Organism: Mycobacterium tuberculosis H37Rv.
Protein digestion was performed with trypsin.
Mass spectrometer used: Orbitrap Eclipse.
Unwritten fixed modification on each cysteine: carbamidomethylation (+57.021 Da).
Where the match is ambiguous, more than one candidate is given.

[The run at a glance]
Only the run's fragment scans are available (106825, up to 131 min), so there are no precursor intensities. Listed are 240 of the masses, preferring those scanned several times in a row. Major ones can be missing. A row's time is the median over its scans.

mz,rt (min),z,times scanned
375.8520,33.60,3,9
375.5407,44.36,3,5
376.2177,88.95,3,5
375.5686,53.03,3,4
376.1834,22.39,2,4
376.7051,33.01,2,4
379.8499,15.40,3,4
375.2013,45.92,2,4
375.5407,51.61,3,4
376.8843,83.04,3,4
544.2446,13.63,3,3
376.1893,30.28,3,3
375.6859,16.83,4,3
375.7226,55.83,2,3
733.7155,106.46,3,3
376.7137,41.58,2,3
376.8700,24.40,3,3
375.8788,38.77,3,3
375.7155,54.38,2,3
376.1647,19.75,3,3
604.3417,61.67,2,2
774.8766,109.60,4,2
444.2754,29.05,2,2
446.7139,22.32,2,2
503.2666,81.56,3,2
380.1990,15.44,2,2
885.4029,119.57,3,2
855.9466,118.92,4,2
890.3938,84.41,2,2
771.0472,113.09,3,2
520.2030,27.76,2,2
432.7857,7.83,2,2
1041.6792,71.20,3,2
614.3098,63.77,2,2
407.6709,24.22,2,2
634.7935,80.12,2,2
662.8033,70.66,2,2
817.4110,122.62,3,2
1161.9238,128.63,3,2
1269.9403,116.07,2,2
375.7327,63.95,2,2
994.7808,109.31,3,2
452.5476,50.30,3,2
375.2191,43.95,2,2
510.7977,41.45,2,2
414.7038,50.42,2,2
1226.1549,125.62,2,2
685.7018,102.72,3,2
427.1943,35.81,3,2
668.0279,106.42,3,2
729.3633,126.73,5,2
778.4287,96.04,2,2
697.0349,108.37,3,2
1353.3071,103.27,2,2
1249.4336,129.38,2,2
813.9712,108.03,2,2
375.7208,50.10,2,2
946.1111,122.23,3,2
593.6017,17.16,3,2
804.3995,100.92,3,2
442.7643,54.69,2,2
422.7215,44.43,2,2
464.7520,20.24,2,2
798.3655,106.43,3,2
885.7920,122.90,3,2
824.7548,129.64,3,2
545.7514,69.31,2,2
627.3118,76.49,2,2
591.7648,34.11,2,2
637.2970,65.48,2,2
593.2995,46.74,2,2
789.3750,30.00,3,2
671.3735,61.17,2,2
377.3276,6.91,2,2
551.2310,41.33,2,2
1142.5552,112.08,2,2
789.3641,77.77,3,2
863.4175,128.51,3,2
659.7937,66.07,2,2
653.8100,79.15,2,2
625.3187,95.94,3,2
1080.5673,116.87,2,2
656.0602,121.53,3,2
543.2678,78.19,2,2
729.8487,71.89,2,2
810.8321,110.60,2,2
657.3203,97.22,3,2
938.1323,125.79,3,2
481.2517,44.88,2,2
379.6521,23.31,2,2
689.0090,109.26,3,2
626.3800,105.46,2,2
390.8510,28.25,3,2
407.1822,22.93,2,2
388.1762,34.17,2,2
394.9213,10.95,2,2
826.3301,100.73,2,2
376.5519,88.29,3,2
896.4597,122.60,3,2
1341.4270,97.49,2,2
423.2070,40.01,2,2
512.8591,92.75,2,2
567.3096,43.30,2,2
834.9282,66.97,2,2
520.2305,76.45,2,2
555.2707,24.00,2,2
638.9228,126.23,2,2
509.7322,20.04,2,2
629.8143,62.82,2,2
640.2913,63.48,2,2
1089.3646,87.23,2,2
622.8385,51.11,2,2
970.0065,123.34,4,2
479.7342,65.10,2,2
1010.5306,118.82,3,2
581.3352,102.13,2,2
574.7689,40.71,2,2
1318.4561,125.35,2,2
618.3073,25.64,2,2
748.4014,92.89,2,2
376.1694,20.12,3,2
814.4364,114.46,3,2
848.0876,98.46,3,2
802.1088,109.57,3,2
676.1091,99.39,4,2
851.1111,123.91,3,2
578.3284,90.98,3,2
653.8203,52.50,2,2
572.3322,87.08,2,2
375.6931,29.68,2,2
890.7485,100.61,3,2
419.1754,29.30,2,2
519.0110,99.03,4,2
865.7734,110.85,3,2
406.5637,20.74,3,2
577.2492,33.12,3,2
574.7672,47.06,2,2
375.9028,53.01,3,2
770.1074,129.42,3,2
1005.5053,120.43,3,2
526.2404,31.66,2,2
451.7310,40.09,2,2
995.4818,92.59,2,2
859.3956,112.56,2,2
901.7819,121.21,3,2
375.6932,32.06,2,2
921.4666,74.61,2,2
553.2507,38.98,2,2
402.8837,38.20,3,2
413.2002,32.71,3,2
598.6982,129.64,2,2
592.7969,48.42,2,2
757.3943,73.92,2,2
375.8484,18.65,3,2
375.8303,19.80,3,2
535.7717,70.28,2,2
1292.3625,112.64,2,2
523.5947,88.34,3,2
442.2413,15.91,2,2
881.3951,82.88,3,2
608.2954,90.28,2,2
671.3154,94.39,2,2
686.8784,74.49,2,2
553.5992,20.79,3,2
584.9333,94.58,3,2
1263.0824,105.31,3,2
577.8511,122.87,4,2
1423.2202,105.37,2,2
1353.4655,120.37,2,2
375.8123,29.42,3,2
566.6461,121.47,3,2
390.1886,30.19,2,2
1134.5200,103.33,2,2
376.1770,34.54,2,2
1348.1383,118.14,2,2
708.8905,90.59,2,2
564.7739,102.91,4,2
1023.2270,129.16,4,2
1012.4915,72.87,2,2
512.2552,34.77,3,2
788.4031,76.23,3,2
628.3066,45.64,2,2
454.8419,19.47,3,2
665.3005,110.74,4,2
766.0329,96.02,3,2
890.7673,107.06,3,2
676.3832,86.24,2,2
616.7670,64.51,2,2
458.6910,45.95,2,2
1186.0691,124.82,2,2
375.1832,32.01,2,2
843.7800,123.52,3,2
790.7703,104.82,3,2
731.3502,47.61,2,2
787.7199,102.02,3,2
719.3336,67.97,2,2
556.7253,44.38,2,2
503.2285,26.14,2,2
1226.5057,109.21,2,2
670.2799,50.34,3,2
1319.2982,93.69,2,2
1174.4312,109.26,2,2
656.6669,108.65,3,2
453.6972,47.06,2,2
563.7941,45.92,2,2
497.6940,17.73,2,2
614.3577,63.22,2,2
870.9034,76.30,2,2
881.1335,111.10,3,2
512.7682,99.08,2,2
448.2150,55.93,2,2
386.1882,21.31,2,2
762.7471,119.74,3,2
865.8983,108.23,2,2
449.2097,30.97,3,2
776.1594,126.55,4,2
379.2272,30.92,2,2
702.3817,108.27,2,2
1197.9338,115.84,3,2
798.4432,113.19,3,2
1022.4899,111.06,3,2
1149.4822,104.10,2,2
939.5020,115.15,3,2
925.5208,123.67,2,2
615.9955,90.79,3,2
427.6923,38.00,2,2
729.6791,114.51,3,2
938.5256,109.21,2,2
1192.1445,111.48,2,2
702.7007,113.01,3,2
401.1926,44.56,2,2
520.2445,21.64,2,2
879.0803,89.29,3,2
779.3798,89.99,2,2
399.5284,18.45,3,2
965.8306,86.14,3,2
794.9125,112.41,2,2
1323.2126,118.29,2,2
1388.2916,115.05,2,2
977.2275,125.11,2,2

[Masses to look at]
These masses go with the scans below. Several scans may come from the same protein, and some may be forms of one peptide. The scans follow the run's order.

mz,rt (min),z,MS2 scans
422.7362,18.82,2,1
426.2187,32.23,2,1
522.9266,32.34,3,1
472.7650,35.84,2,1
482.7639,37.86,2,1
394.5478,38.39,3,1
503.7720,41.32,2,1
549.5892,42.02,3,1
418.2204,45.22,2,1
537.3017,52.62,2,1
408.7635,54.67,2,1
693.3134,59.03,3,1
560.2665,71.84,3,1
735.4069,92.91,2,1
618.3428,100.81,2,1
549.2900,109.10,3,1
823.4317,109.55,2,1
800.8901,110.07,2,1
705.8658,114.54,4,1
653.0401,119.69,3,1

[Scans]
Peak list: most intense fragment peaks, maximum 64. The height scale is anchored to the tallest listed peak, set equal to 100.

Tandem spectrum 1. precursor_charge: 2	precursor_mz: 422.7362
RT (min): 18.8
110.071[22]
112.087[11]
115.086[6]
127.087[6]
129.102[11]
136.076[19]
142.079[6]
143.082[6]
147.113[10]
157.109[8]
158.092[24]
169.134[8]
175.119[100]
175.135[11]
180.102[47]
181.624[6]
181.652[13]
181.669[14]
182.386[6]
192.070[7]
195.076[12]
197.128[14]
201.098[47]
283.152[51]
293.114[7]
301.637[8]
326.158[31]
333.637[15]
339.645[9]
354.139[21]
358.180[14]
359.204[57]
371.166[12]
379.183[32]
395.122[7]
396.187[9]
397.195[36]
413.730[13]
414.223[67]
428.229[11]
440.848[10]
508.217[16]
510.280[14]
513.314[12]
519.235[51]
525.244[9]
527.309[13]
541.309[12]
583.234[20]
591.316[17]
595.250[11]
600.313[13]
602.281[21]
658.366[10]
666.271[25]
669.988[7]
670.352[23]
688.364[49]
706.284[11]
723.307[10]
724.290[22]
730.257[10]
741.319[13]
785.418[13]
Shortlist: no peptide assigned

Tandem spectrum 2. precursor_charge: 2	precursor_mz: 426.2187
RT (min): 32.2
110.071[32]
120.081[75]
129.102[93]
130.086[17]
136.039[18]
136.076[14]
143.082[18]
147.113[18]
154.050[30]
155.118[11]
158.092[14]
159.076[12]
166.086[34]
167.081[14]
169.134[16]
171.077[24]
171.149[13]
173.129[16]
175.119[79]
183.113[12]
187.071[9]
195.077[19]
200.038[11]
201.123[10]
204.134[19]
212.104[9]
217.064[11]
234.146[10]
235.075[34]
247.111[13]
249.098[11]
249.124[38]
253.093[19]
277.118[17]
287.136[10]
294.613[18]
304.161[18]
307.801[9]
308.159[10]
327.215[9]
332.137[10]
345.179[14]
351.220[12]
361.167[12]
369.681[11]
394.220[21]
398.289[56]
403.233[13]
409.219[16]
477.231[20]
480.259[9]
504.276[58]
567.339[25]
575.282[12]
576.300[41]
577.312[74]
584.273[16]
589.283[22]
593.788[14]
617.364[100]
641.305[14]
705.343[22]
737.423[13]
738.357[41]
Shortlist:
1. SM(+15.99)ITVER, 0.99
From: Pyrrolidone-carboxylate peptidase (pcp, P9WIJ5)
Fragment ions: 158.092 -> y1-17, 171.077 -> b2-64, 175.119 -> y1, 217.064 -> b2-18, 235.075 -> b2, 287.136 -> y2-17, 304.161 -> y2, 394.220 -> parent-64^2, 403.233 -> y3, 504.276 -> y4, 617.364 -> y5

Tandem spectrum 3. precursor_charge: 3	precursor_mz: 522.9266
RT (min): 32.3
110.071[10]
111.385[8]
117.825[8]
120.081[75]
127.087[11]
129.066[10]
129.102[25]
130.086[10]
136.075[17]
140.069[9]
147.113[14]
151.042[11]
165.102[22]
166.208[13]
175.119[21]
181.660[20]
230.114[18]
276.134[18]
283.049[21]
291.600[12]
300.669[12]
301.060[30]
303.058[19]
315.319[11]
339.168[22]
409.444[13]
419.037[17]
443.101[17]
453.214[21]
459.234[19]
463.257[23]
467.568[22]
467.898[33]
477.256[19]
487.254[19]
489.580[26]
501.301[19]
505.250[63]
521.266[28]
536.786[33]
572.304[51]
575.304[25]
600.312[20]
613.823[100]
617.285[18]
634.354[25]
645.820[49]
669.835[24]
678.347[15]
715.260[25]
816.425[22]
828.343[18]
Shortlist: no peptide assigned

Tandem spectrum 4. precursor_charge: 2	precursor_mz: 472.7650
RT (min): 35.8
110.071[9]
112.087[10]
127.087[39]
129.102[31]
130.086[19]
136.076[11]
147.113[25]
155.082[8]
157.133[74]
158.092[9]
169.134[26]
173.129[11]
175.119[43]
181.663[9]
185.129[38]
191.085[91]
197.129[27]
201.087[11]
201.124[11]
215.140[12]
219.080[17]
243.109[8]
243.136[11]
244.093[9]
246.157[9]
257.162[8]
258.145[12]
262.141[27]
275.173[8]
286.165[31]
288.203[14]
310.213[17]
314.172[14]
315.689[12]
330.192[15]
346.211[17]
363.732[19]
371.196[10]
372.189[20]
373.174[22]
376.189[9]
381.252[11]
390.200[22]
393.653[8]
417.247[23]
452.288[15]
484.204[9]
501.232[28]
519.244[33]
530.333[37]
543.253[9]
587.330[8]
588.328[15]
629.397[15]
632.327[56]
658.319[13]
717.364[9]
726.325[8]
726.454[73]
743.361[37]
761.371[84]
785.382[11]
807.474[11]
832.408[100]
Shortlist:
1. M(+15.99)APVLAAQK, 0.99
From: Putative Rieske 2Fe-2S iron-sulfur protein Rv3818 (Rv3818, P9WH21)
Fragment ions: 129.102 -> y1-18, 130.086 -> y1-17, 147.113 -> y1, 155.082 -> b2-64, 191.085 -> a2, 219.080 -> b2, 257.162 -> y2-18, 258.145 -> y2-17, 275.173 -> y2, 310.213 -> int. PVL, 346.211 -> y3, 363.732 -> y7^2, 381.252 -> int. APVL, 417.247 -> y4, 452.288 -> int. PVLAA, 530.333 -> y5, 629.397 -> y6, 726.454 -> y7

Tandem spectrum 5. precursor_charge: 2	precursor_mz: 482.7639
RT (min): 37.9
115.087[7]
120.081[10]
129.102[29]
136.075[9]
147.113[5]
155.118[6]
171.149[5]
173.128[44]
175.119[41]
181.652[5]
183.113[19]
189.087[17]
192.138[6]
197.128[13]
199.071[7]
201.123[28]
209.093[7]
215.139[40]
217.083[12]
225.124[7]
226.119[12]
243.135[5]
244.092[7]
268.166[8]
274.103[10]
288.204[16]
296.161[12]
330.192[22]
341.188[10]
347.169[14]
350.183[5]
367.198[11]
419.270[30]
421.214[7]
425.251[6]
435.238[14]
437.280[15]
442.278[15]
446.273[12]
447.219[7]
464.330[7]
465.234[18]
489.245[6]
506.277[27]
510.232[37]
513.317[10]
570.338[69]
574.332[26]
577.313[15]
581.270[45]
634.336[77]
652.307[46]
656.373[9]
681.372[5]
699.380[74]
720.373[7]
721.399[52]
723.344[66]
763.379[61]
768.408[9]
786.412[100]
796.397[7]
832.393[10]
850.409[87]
Shortlist:
1. DKFQASIR, 0.90
From: Probable long-chain-fatty-acid--AMP ligase FadD30 (fadD30, P9WQ57)
Fragment ions: 120.081 -> immonium F, 175.119 -> y1, 226.119 -> b2-18, 288.204 -> y2, 425.251 -> y7^2, 446.273 -> y4, 574.332 -> y5, 721.399 -> y6
Likely also present: ISEGAAM(+15.99)IR, charge 2, m/z 482.25; its peaks: 201.123 -> b2, 435.238 -> y3, 506.277 -> y4, 577.313 -> y5, 634.336 -> y6, 763.379 -> y7, 850.409 -> y8

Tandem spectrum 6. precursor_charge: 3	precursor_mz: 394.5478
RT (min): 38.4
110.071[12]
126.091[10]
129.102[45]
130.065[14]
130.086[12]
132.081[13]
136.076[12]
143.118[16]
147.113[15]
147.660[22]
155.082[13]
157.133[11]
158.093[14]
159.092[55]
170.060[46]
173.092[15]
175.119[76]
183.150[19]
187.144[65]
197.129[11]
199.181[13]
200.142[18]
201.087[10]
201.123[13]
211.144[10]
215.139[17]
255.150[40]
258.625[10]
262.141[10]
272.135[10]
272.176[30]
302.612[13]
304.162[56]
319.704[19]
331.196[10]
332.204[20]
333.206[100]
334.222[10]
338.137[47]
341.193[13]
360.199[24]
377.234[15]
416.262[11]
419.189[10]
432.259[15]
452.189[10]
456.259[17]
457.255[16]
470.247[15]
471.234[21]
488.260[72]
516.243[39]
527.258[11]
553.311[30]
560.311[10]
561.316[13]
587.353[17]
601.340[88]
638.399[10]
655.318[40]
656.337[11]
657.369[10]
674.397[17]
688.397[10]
Shortlist:
1. AVREPIPDER, 0.99
From: Putative Rieske 2Fe-2S iron-sulfur protein Rv3818 (Rv3818, P9WH21)
Fragment ions: 143.118 -> a2, 158.093 -> y1-17, 175.119 -> y1, 258.625 -> y4^2, 304.162 -> y2, 419.189 -> y3, 456.259 -> b4, 516.243 -> y4, 553.311 -> b5

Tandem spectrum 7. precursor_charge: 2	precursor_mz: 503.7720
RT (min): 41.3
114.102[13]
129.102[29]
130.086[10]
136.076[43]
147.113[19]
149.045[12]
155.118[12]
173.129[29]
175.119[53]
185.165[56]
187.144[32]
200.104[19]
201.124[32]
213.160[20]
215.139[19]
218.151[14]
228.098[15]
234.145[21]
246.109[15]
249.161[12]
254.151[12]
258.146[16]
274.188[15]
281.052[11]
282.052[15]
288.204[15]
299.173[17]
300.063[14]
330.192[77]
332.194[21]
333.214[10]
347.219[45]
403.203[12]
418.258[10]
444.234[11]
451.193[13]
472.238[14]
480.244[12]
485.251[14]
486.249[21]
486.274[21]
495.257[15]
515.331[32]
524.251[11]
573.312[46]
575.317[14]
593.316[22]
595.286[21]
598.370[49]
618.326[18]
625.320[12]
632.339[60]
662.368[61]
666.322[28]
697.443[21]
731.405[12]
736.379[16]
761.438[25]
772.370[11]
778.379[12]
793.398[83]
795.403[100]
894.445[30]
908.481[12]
Shortlist:
1. SGTVM(+15.99)QIVR, 0.90
From: ESX-3 secretion system protein EccD3 (eccD3, P9WNQ3)
Fragment ions: 175.119 -> y1, 228.098 -> b3-18, 246.109 -> b3, 274.188 -> y2, 495.257 -> parent-17^2, 515.331 -> y4, 598.370 -> y5-64, 662.368 -> y5, 761.438 -> y6
Likely also present: LTGYGGGINR, charge 2, m/z 504.27; its peaks: 215.139 -> b2, 573.312 -> y6, 736.379 -> y7, 793.398 -> y8, 894.445 -> y9

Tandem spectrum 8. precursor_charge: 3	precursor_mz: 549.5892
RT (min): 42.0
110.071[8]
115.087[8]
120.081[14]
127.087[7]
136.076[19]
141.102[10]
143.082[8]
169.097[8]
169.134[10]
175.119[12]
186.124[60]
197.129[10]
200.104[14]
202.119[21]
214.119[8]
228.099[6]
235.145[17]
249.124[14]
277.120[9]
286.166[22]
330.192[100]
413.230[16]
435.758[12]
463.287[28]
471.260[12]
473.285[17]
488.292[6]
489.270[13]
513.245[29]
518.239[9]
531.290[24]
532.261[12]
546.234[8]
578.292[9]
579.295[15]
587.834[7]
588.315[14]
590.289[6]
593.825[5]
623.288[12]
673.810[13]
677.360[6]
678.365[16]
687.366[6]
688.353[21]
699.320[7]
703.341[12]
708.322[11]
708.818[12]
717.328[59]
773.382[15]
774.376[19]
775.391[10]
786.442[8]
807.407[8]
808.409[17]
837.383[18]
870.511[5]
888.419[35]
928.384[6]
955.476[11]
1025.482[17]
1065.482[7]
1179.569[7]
Shortlist:
1. NVSTGYHNADDALNR, 0.99
From: Probable long-chain-fatty-acid--AMP ligase FadD30 (fadD30, P9WQ57)
Fragment ions: 110.071 -> immonium H, 136.076 -> immonium Y, 175.119 -> y1, 186.124 -> a2, 214.119 -> b2, 473.285 -> y4, 513.245 -> y9^2, 588.315 -> y5, 623.288 -> y11^2, 673.810 -> y12^2, 703.341 -> y6, 708.322 -> y13-18^2, 708.818 -> y13-17^2, 717.328 -> y13^2, 774.376 -> y7, 888.419 -> y8, 1025.482 -> y9

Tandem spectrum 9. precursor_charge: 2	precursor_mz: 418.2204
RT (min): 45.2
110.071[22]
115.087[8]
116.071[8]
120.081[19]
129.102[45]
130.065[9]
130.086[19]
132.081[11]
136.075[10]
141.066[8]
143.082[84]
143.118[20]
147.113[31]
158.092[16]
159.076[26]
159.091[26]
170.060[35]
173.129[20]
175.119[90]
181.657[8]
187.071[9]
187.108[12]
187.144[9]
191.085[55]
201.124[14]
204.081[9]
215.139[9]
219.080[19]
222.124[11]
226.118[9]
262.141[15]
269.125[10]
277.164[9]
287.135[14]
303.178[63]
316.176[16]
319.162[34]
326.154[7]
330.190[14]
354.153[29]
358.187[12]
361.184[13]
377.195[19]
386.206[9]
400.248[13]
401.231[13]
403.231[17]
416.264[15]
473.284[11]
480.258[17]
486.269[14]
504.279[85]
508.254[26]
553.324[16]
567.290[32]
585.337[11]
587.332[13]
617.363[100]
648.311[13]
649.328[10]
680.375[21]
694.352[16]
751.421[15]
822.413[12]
Relative to scan 2, this peptide measures about 16.00 Da lighter. The peaks in common include that scan's y1, y3, y4 and y5. Moved by the same mass: that scan's b2 to 219.080.
Shortlist:
1. SMITVER, 0.95
From: Pyrrolidone-carboxylate peptidase (pcp, P9WIJ5)
Fragment ions: 158.092 -> y1-17, 175.119 -> y1, 191.085 -> a2, 219.080 -> b2, 287.135 -> y2-17, 386.206 -> y3-17, 403.231 -> y3, 486.269 -> y4-18, 504.279 -> y4, 617.363 -> y5

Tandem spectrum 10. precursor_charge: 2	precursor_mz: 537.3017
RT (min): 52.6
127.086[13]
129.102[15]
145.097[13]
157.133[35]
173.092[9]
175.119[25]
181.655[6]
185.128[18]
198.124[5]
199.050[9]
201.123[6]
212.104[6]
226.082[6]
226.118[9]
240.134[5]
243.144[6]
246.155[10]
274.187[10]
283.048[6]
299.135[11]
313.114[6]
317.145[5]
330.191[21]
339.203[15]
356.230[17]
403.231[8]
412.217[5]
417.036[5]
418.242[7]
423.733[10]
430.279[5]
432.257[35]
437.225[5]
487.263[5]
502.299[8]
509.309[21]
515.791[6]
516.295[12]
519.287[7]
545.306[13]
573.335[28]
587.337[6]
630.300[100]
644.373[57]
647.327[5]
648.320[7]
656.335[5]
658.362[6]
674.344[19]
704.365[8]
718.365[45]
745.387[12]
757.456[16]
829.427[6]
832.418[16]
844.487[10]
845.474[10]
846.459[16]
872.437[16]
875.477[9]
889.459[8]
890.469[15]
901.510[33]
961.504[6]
Shortlist:
1. ATGSIAAVEVR, 0.99
From: Ribonuclease VapC11 (vapC11, P9WFA5)
Fragment ions: 145.097 -> a2, 173.092 -> b2, 175.119 -> y1, 212.104 -> b3-18, 274.187 -> y2, 299.135 -> b4-18, 317.145 -> b4, 403.231 -> y3, 412.217 -> b5-18, 502.299 -> y4, 573.335 -> y5, 644.373 -> y6, 757.456 -> y7, 844.487 -> y8, 901.510 -> y9

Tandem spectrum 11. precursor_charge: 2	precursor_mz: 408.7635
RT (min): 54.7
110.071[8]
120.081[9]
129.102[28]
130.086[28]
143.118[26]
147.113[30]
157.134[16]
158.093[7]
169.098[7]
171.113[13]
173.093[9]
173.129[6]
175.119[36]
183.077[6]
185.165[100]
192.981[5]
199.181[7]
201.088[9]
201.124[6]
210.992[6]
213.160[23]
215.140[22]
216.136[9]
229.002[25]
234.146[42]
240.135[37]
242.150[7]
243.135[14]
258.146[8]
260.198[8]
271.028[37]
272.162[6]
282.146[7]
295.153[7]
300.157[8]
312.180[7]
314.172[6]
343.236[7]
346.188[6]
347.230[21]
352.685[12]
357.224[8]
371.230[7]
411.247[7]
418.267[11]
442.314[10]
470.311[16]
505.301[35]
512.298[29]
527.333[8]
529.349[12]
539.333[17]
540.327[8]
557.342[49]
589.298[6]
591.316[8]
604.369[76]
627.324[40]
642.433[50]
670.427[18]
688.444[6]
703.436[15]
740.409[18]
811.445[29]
Shortlist:
1. LVVSALSK, 0.99
From: Probable long-chain-fatty-acid--AMP ligase FadD30 (fadD30, P9WQ57)
Fragment ions: 129.102 -> y1-18, 130.086 -> y1-17, 147.113 -> y1, 185.165 -> a2, 201.124 -> y4-17^2, 213.160 -> b2, 216.136 -> y2-18, 234.146 -> y2, 240.135 -> int. VSA-18, 258.146 -> int. VSA, 272.162 -> int. SAL, 347.230 -> y3, 371.230 -> int. VSAL, 418.267 -> y4, 505.301 -> y5, 604.369 -> y6, 703.436 -> y7
Likely also present: IEAVAIDTVHR, charge 3, m/z 408.56; its peaks: 175.119 -> y1, 243.135 -> b2, 312.180 -> y2, 314.172 -> b3, 411.247 -> y3, 512.298 -> y4, 627.324 -> y5, 740.409 -> y6, 811.445 -> y7

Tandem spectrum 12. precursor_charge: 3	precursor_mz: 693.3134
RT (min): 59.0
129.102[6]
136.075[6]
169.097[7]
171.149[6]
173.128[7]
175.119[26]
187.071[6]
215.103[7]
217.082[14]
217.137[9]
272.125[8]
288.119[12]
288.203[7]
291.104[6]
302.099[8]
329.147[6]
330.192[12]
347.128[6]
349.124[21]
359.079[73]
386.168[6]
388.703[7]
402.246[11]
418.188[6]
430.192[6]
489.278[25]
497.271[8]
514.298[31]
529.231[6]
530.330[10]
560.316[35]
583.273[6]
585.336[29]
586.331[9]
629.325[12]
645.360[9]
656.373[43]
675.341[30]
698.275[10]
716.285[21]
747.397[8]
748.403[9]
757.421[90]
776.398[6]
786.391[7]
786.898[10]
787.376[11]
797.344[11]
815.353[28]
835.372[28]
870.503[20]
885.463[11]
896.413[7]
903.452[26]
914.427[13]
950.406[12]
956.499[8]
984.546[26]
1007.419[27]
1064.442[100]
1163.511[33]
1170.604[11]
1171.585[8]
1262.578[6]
Shortlist: unassigned
Some peaks fit a peptide that may have been co-isolated: TDAAADGGGVVVGGDCDASNLR, charge 3, m/z 692.98; its peaks: 175.119 -> y1, 217.082 -> b2, 288.119 -> b3, 288.203 -> y2, 402.246 -> y3, 430.192 -> b5, 489.278 -> y4, 560.316 -> y5, 675.341 -> y6, 716.285 -> b9, 815.353 -> b10, 835.372 -> y7, 914.427 -> b11, 950.406 -> y8, 1007.419 -> y9, 1064.442 -> y10, 1163.511 -> y11, 1262.578 -> y12

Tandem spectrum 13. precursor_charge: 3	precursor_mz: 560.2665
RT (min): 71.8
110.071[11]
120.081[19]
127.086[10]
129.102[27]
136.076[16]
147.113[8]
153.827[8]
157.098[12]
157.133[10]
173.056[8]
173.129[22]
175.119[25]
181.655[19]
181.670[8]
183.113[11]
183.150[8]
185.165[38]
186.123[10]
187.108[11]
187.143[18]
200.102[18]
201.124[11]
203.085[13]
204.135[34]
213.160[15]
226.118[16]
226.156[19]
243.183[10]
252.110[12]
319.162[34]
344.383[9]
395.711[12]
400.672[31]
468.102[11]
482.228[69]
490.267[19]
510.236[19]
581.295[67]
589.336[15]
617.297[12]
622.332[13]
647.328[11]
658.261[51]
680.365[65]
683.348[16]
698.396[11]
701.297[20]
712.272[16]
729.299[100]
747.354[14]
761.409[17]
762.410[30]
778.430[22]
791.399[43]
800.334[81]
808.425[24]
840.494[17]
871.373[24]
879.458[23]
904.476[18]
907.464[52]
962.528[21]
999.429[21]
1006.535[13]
Shortlist:
1. HNFSDGAAAQVVYDGK, 0.99
From: Conserved protein (Rv0580c, O53777)
Fragment ions: 110.071 -> immonium H, 120.081 -> immonium F, 129.102 -> y1-18, 136.076 -> immonium Y, 147.113 -> y1, 173.056 -> int. DG, 186.123 -> y2-18, 187.108 -> y2-17, 200.102 -> int. AQ, 204.135 -> y2, 252.110 -> b2, 319.162 -> y3, 395.711 -> y7-18^2, 400.672 -> b8^2, 482.228 -> y4, 490.267 -> int. QVVY, 581.295 -> y5, 658.261 -> b6, 680.365 -> y6, 712.272 -> b7-17, 729.299 -> b7, 791.399 -> y7-17, 800.334 -> b8, 808.425 -> y7, 871.373 -> b9, 879.458 -> y8, 999.429 -> b10

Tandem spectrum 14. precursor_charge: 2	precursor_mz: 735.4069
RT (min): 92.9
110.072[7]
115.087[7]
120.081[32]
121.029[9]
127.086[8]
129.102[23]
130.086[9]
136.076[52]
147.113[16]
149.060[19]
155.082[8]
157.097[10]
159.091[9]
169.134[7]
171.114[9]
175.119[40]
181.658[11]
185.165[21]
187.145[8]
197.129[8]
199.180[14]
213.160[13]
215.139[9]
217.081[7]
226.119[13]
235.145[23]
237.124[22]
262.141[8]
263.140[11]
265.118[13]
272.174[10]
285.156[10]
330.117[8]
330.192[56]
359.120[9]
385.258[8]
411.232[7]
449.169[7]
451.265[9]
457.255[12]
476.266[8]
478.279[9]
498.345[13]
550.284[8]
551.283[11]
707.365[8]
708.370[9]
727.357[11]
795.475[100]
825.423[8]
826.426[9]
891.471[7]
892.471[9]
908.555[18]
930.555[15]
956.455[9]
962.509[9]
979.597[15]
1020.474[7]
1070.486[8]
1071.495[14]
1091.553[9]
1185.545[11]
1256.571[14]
Shortlist:
1. LTEM(+15.99)ALPAELPLR, 0.99
From: ESX-3 secretion system protein EccD3 (eccD3, P9WNQ3)
Fragment ions: 175.119 -> y1, 187.145 -> a2, 197.129 -> b2-18, 215.139 -> b2, 385.258 -> y3, 449.169 -> int. TEM(+15.99)A, 498.345 -> y4, 795.475 -> y7, 825.423 -> b8-18, 908.555 -> y8, 979.597 -> y9

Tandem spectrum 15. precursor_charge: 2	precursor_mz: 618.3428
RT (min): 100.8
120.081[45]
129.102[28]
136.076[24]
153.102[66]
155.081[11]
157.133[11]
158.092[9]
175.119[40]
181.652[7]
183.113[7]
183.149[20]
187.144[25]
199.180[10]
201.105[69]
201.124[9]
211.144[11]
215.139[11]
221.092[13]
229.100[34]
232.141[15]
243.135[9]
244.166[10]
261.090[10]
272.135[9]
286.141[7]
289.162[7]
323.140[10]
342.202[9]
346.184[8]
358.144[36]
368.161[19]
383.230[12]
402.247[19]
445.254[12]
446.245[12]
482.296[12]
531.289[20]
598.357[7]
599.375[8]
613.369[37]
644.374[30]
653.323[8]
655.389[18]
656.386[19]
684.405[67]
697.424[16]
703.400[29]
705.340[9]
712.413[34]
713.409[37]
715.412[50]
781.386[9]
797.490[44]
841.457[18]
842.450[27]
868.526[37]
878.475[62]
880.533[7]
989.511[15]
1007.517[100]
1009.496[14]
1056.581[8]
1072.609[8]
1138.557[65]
Shortlist:
1. YGFAIAPELVR, 0.99
From: Putative Rieske 2Fe-2S iron-sulfur protein Rv3818 (Rv3818, P9WH21)
Fragment ions: 120.081 -> immonium F, 136.076 -> immonium Y, 158.092 -> y1-17, 175.119 -> y1, 221.092 -> b2, 342.202 -> int. ELV, 368.161 -> b3, 613.369 -> y5, 684.405 -> y6, 797.490 -> y7, 868.526 -> y8, 1072.609 -> y10
Likely also present: SKPTIAVVTLEGPIVNGR, charge 3, m/z 617.70; its peaks: 232.141 -> y2, 346.184 -> y3, 445.254 -> y4, 598.357 -> b6, 655.389 -> y6, 697.424 -> b7, 712.413 -> y7, 841.457 -> y8

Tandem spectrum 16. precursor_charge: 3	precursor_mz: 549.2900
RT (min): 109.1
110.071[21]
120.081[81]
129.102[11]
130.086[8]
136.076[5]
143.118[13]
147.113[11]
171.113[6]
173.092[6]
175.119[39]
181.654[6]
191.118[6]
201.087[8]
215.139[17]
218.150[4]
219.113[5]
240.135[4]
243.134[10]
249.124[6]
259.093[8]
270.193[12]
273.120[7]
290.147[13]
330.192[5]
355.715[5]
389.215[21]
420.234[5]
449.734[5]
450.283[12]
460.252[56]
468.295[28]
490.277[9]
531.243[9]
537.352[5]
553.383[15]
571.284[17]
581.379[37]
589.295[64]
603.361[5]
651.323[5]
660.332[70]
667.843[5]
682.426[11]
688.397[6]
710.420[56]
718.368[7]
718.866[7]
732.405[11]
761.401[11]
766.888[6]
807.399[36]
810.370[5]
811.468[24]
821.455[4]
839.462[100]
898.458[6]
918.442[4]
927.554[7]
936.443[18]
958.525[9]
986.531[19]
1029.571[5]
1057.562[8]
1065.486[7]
Shortlist:
1. RIPTLEEFAEAVDR, 0.99
From: Conserved protein (Rv0580c, O53777)
Fragment ions: 120.081 -> immonium F, 143.118 -> int. AV-28, 171.113 -> int. AV, 173.092 -> int. AE-28, 175.119 -> y1, 191.118 -> int. FA-28, 201.087 -> int. AE, 215.139 -> int. TL, 219.113 -> int. FA, 243.134 -> int. LE, 259.093 -> int. EE, 270.193 -> b2, 273.120 -> y2-17, 290.147 -> y2, 355.715 -> b6^2, 389.215 -> y3, 420.234 -> b7^2, 450.283 -> b4-18, 460.252 -> y4, 468.295 -> b4, 553.383 -> a5, 571.284 -> y5-18, 581.379 -> b5, 589.295 -> y5, 660.332 -> y6, 682.426 -> a6, 710.420 -> b6, 807.399 -> y7, 811.468 -> a7, 821.455 -> b7-18, 839.462 -> b7, 936.443 -> y8, 986.531 -> b8, 1029.571 -> a9, 1057.562 -> b9, 1065.486 -> y9

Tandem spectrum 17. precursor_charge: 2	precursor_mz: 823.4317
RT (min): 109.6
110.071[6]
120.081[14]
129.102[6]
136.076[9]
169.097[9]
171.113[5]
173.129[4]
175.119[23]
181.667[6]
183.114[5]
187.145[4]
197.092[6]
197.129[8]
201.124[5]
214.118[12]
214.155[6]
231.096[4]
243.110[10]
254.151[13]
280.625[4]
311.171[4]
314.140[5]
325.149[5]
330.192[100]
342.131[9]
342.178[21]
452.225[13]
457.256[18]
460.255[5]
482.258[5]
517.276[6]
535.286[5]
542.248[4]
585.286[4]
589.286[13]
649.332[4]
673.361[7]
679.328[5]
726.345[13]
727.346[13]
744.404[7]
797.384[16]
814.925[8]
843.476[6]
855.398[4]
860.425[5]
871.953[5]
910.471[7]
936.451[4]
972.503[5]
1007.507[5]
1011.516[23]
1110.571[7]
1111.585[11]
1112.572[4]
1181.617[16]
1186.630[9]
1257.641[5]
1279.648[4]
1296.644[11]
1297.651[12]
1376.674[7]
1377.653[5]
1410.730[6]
Same neutral mass as scan 16, in a different charge state and at about the same time. The peaks in common include that scan's y1, y4, y5 and y8.
Shortlist:
1. RIPTLEEFAEAVDR, 0.90
From: Conserved protein (Rv0580c, O53777)
Fragment ions: 120.081 -> immonium F, 175.119 -> y1, 460.255 -> y4, 585.286 -> b10-17^2, 589.286 -> y5, 814.925 -> parent-17^2, 936.451 -> y8, 1186.630 -> b10, 1257.641 -> b11, 1376.674 -> y12
Likely also present: VNQIGTLTETLDAVTLAHHGGYR, charge 3, m/z 822.76; its peaks: 214.118 -> b2, 342.178 -> b3, 452.225 -> y4, 726.345 -> y6, 797.384 -> y7, 910.471 -> y8, 1011.516 -> y9, 1181.617 -> y11, 1296.644 -> y12

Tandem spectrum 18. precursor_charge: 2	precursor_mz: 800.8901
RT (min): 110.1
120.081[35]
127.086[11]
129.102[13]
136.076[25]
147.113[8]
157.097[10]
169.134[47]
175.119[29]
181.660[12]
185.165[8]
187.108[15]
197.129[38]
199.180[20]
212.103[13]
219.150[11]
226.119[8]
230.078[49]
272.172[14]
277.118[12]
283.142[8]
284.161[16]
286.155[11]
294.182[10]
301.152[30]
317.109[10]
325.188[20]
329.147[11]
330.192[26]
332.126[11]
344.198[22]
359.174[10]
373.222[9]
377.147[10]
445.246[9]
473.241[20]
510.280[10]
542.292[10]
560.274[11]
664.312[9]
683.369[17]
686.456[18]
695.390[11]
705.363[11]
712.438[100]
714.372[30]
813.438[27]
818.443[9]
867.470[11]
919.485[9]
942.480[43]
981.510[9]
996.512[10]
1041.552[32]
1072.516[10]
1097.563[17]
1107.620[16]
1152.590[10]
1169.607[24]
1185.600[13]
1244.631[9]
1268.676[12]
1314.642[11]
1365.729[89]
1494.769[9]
Shortlist:
1. VGGYNEYLYTFFK, 0.90
From: Putative Rieske 2Fe-2S iron-sulfur protein Rv3818 (Rv3818, P9WH21)
Fragment ions: 120.081 -> immonium F, 129.102 -> a2, 136.076 -> immonium Y, 147.113 -> y1, 157.097 -> b2, 294.182 -> y2, 359.174 -> b4-18, 542.292 -> y4, 705.363 -> y5, 818.443 -> y6, 981.510 -> y7
Likely also present: GGDVFSPVFEPVQVEVGFHTPR, charge 3, m/z 800.74; its peaks: 175.119 -> y1, 230.078 -> b3, 272.172 -> y2, 329.147 -> b4, 373.222 -> y3, 510.280 -> y4, 714.372 -> y6, 813.438 -> y7, 942.480 -> y8, 1041.552 -> y9, 1169.607 -> y10, 1268.676 -> y11, 1365.729 -> y12, 1494.769 -> y13

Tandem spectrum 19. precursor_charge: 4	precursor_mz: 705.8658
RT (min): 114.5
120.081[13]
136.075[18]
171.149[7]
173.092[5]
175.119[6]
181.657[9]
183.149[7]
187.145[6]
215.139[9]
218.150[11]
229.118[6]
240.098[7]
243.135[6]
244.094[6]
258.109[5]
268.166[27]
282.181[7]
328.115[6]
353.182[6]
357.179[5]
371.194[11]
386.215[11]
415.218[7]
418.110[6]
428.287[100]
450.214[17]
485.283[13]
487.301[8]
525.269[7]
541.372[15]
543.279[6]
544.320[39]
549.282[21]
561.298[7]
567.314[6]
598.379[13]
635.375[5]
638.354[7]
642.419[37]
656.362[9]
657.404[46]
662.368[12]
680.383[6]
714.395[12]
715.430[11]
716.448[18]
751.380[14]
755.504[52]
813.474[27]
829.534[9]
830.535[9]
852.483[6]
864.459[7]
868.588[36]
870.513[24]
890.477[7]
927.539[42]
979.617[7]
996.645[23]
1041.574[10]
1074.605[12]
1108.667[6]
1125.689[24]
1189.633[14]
Shortlist: no confident match
Some peaks fit a peptide that may have been co-isolated: ATIEQLLTIPLAK, charge 2, m/z 705.93; its peaks: 173.092 -> b2, 218.150 -> y2, 415.218 -> b4, 428.287 -> y4, 541.372 -> y5, 543.279 -> b5, 642.419 -> y6, 656.362 -> b6, 755.504 -> y7, 868.588 -> y8, 996.645 -> y9, 1125.689 -> y10

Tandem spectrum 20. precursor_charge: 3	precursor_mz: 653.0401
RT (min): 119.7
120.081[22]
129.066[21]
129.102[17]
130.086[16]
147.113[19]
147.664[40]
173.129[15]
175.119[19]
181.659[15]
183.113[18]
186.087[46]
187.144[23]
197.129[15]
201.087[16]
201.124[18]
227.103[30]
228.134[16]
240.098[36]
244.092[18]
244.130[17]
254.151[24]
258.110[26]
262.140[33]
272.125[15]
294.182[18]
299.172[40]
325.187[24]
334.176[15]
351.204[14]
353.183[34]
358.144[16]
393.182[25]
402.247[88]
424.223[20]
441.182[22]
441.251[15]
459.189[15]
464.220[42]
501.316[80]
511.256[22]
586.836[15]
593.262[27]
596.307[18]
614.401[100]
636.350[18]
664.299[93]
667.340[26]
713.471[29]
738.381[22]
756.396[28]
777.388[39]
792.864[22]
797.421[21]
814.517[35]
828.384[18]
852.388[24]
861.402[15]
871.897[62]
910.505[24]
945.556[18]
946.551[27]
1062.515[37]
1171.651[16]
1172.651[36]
Shortlist: not identified

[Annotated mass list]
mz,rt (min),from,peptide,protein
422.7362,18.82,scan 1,unlabelled,-
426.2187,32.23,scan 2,SM(+15.99)ITVER,pcp
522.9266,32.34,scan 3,unlabelled,-
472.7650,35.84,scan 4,M(+15.99)APVLAAQK,Rv3818
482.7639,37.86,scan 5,DKFQASIR,fadD30
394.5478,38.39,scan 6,AVREPIPDER,Rv3818
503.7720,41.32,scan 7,SGTVM(+15.99)QIVR,eccD3
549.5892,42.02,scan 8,NVSTGYHNADDALNR,fadD30
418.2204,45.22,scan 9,SMITVER,pcp
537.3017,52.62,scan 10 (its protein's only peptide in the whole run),ATGSIAAVEVR,vapC11 (rests on one peptide)
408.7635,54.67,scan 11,LVVSALSK,fadD30
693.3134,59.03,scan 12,unlabelled,-
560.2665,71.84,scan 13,HNFSDGAAAQVVYDGK,Conserved protein (O53777)
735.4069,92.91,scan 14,LTEM(+15.99)ALPAELPLR,eccD3
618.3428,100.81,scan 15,YGFAIAPELVR,Rv3818
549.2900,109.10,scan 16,RIPTLEEFAEAVDR,Conserved protein (O53777)
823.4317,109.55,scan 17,RIPTLEEFAEAVDR,Conserved protein (O53777)
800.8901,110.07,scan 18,VGGYNEYLYTFFK,Rv3818
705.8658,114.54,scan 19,unlabelled,-
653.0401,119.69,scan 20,unlabelled,-

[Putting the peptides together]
- Scans 4, 6, 15 and 18: 4 peptides of Putative Rieske 2Fe-2S iron-sulfur protein Rv3818 (Rv3818, P9WH21). These scans cover residues 313-321, 375-384, 387-397 and 422-434 of its 516 residues.
- Scans 5, 8 and 11: 3 peptides of Probable long-chain-fatty-acid--AMP ligase FadD30 (fadD30, P9WQ57). These scans cover residues 412-434 and 532-539 of its 585 residues.
- Scans 7 and 14: 2 peptides of ESX-3 secretion system protein EccD3 (eccD3, P9WNQ3). These scans cover residues 2-10 and 19-31 of its 472 residues.
- Scans 13, 16 and 17: 2 peptides of Conserved protein (Rv0580c, O53777). These scans cover residues 78-93 and 136-149 of its 163 residues.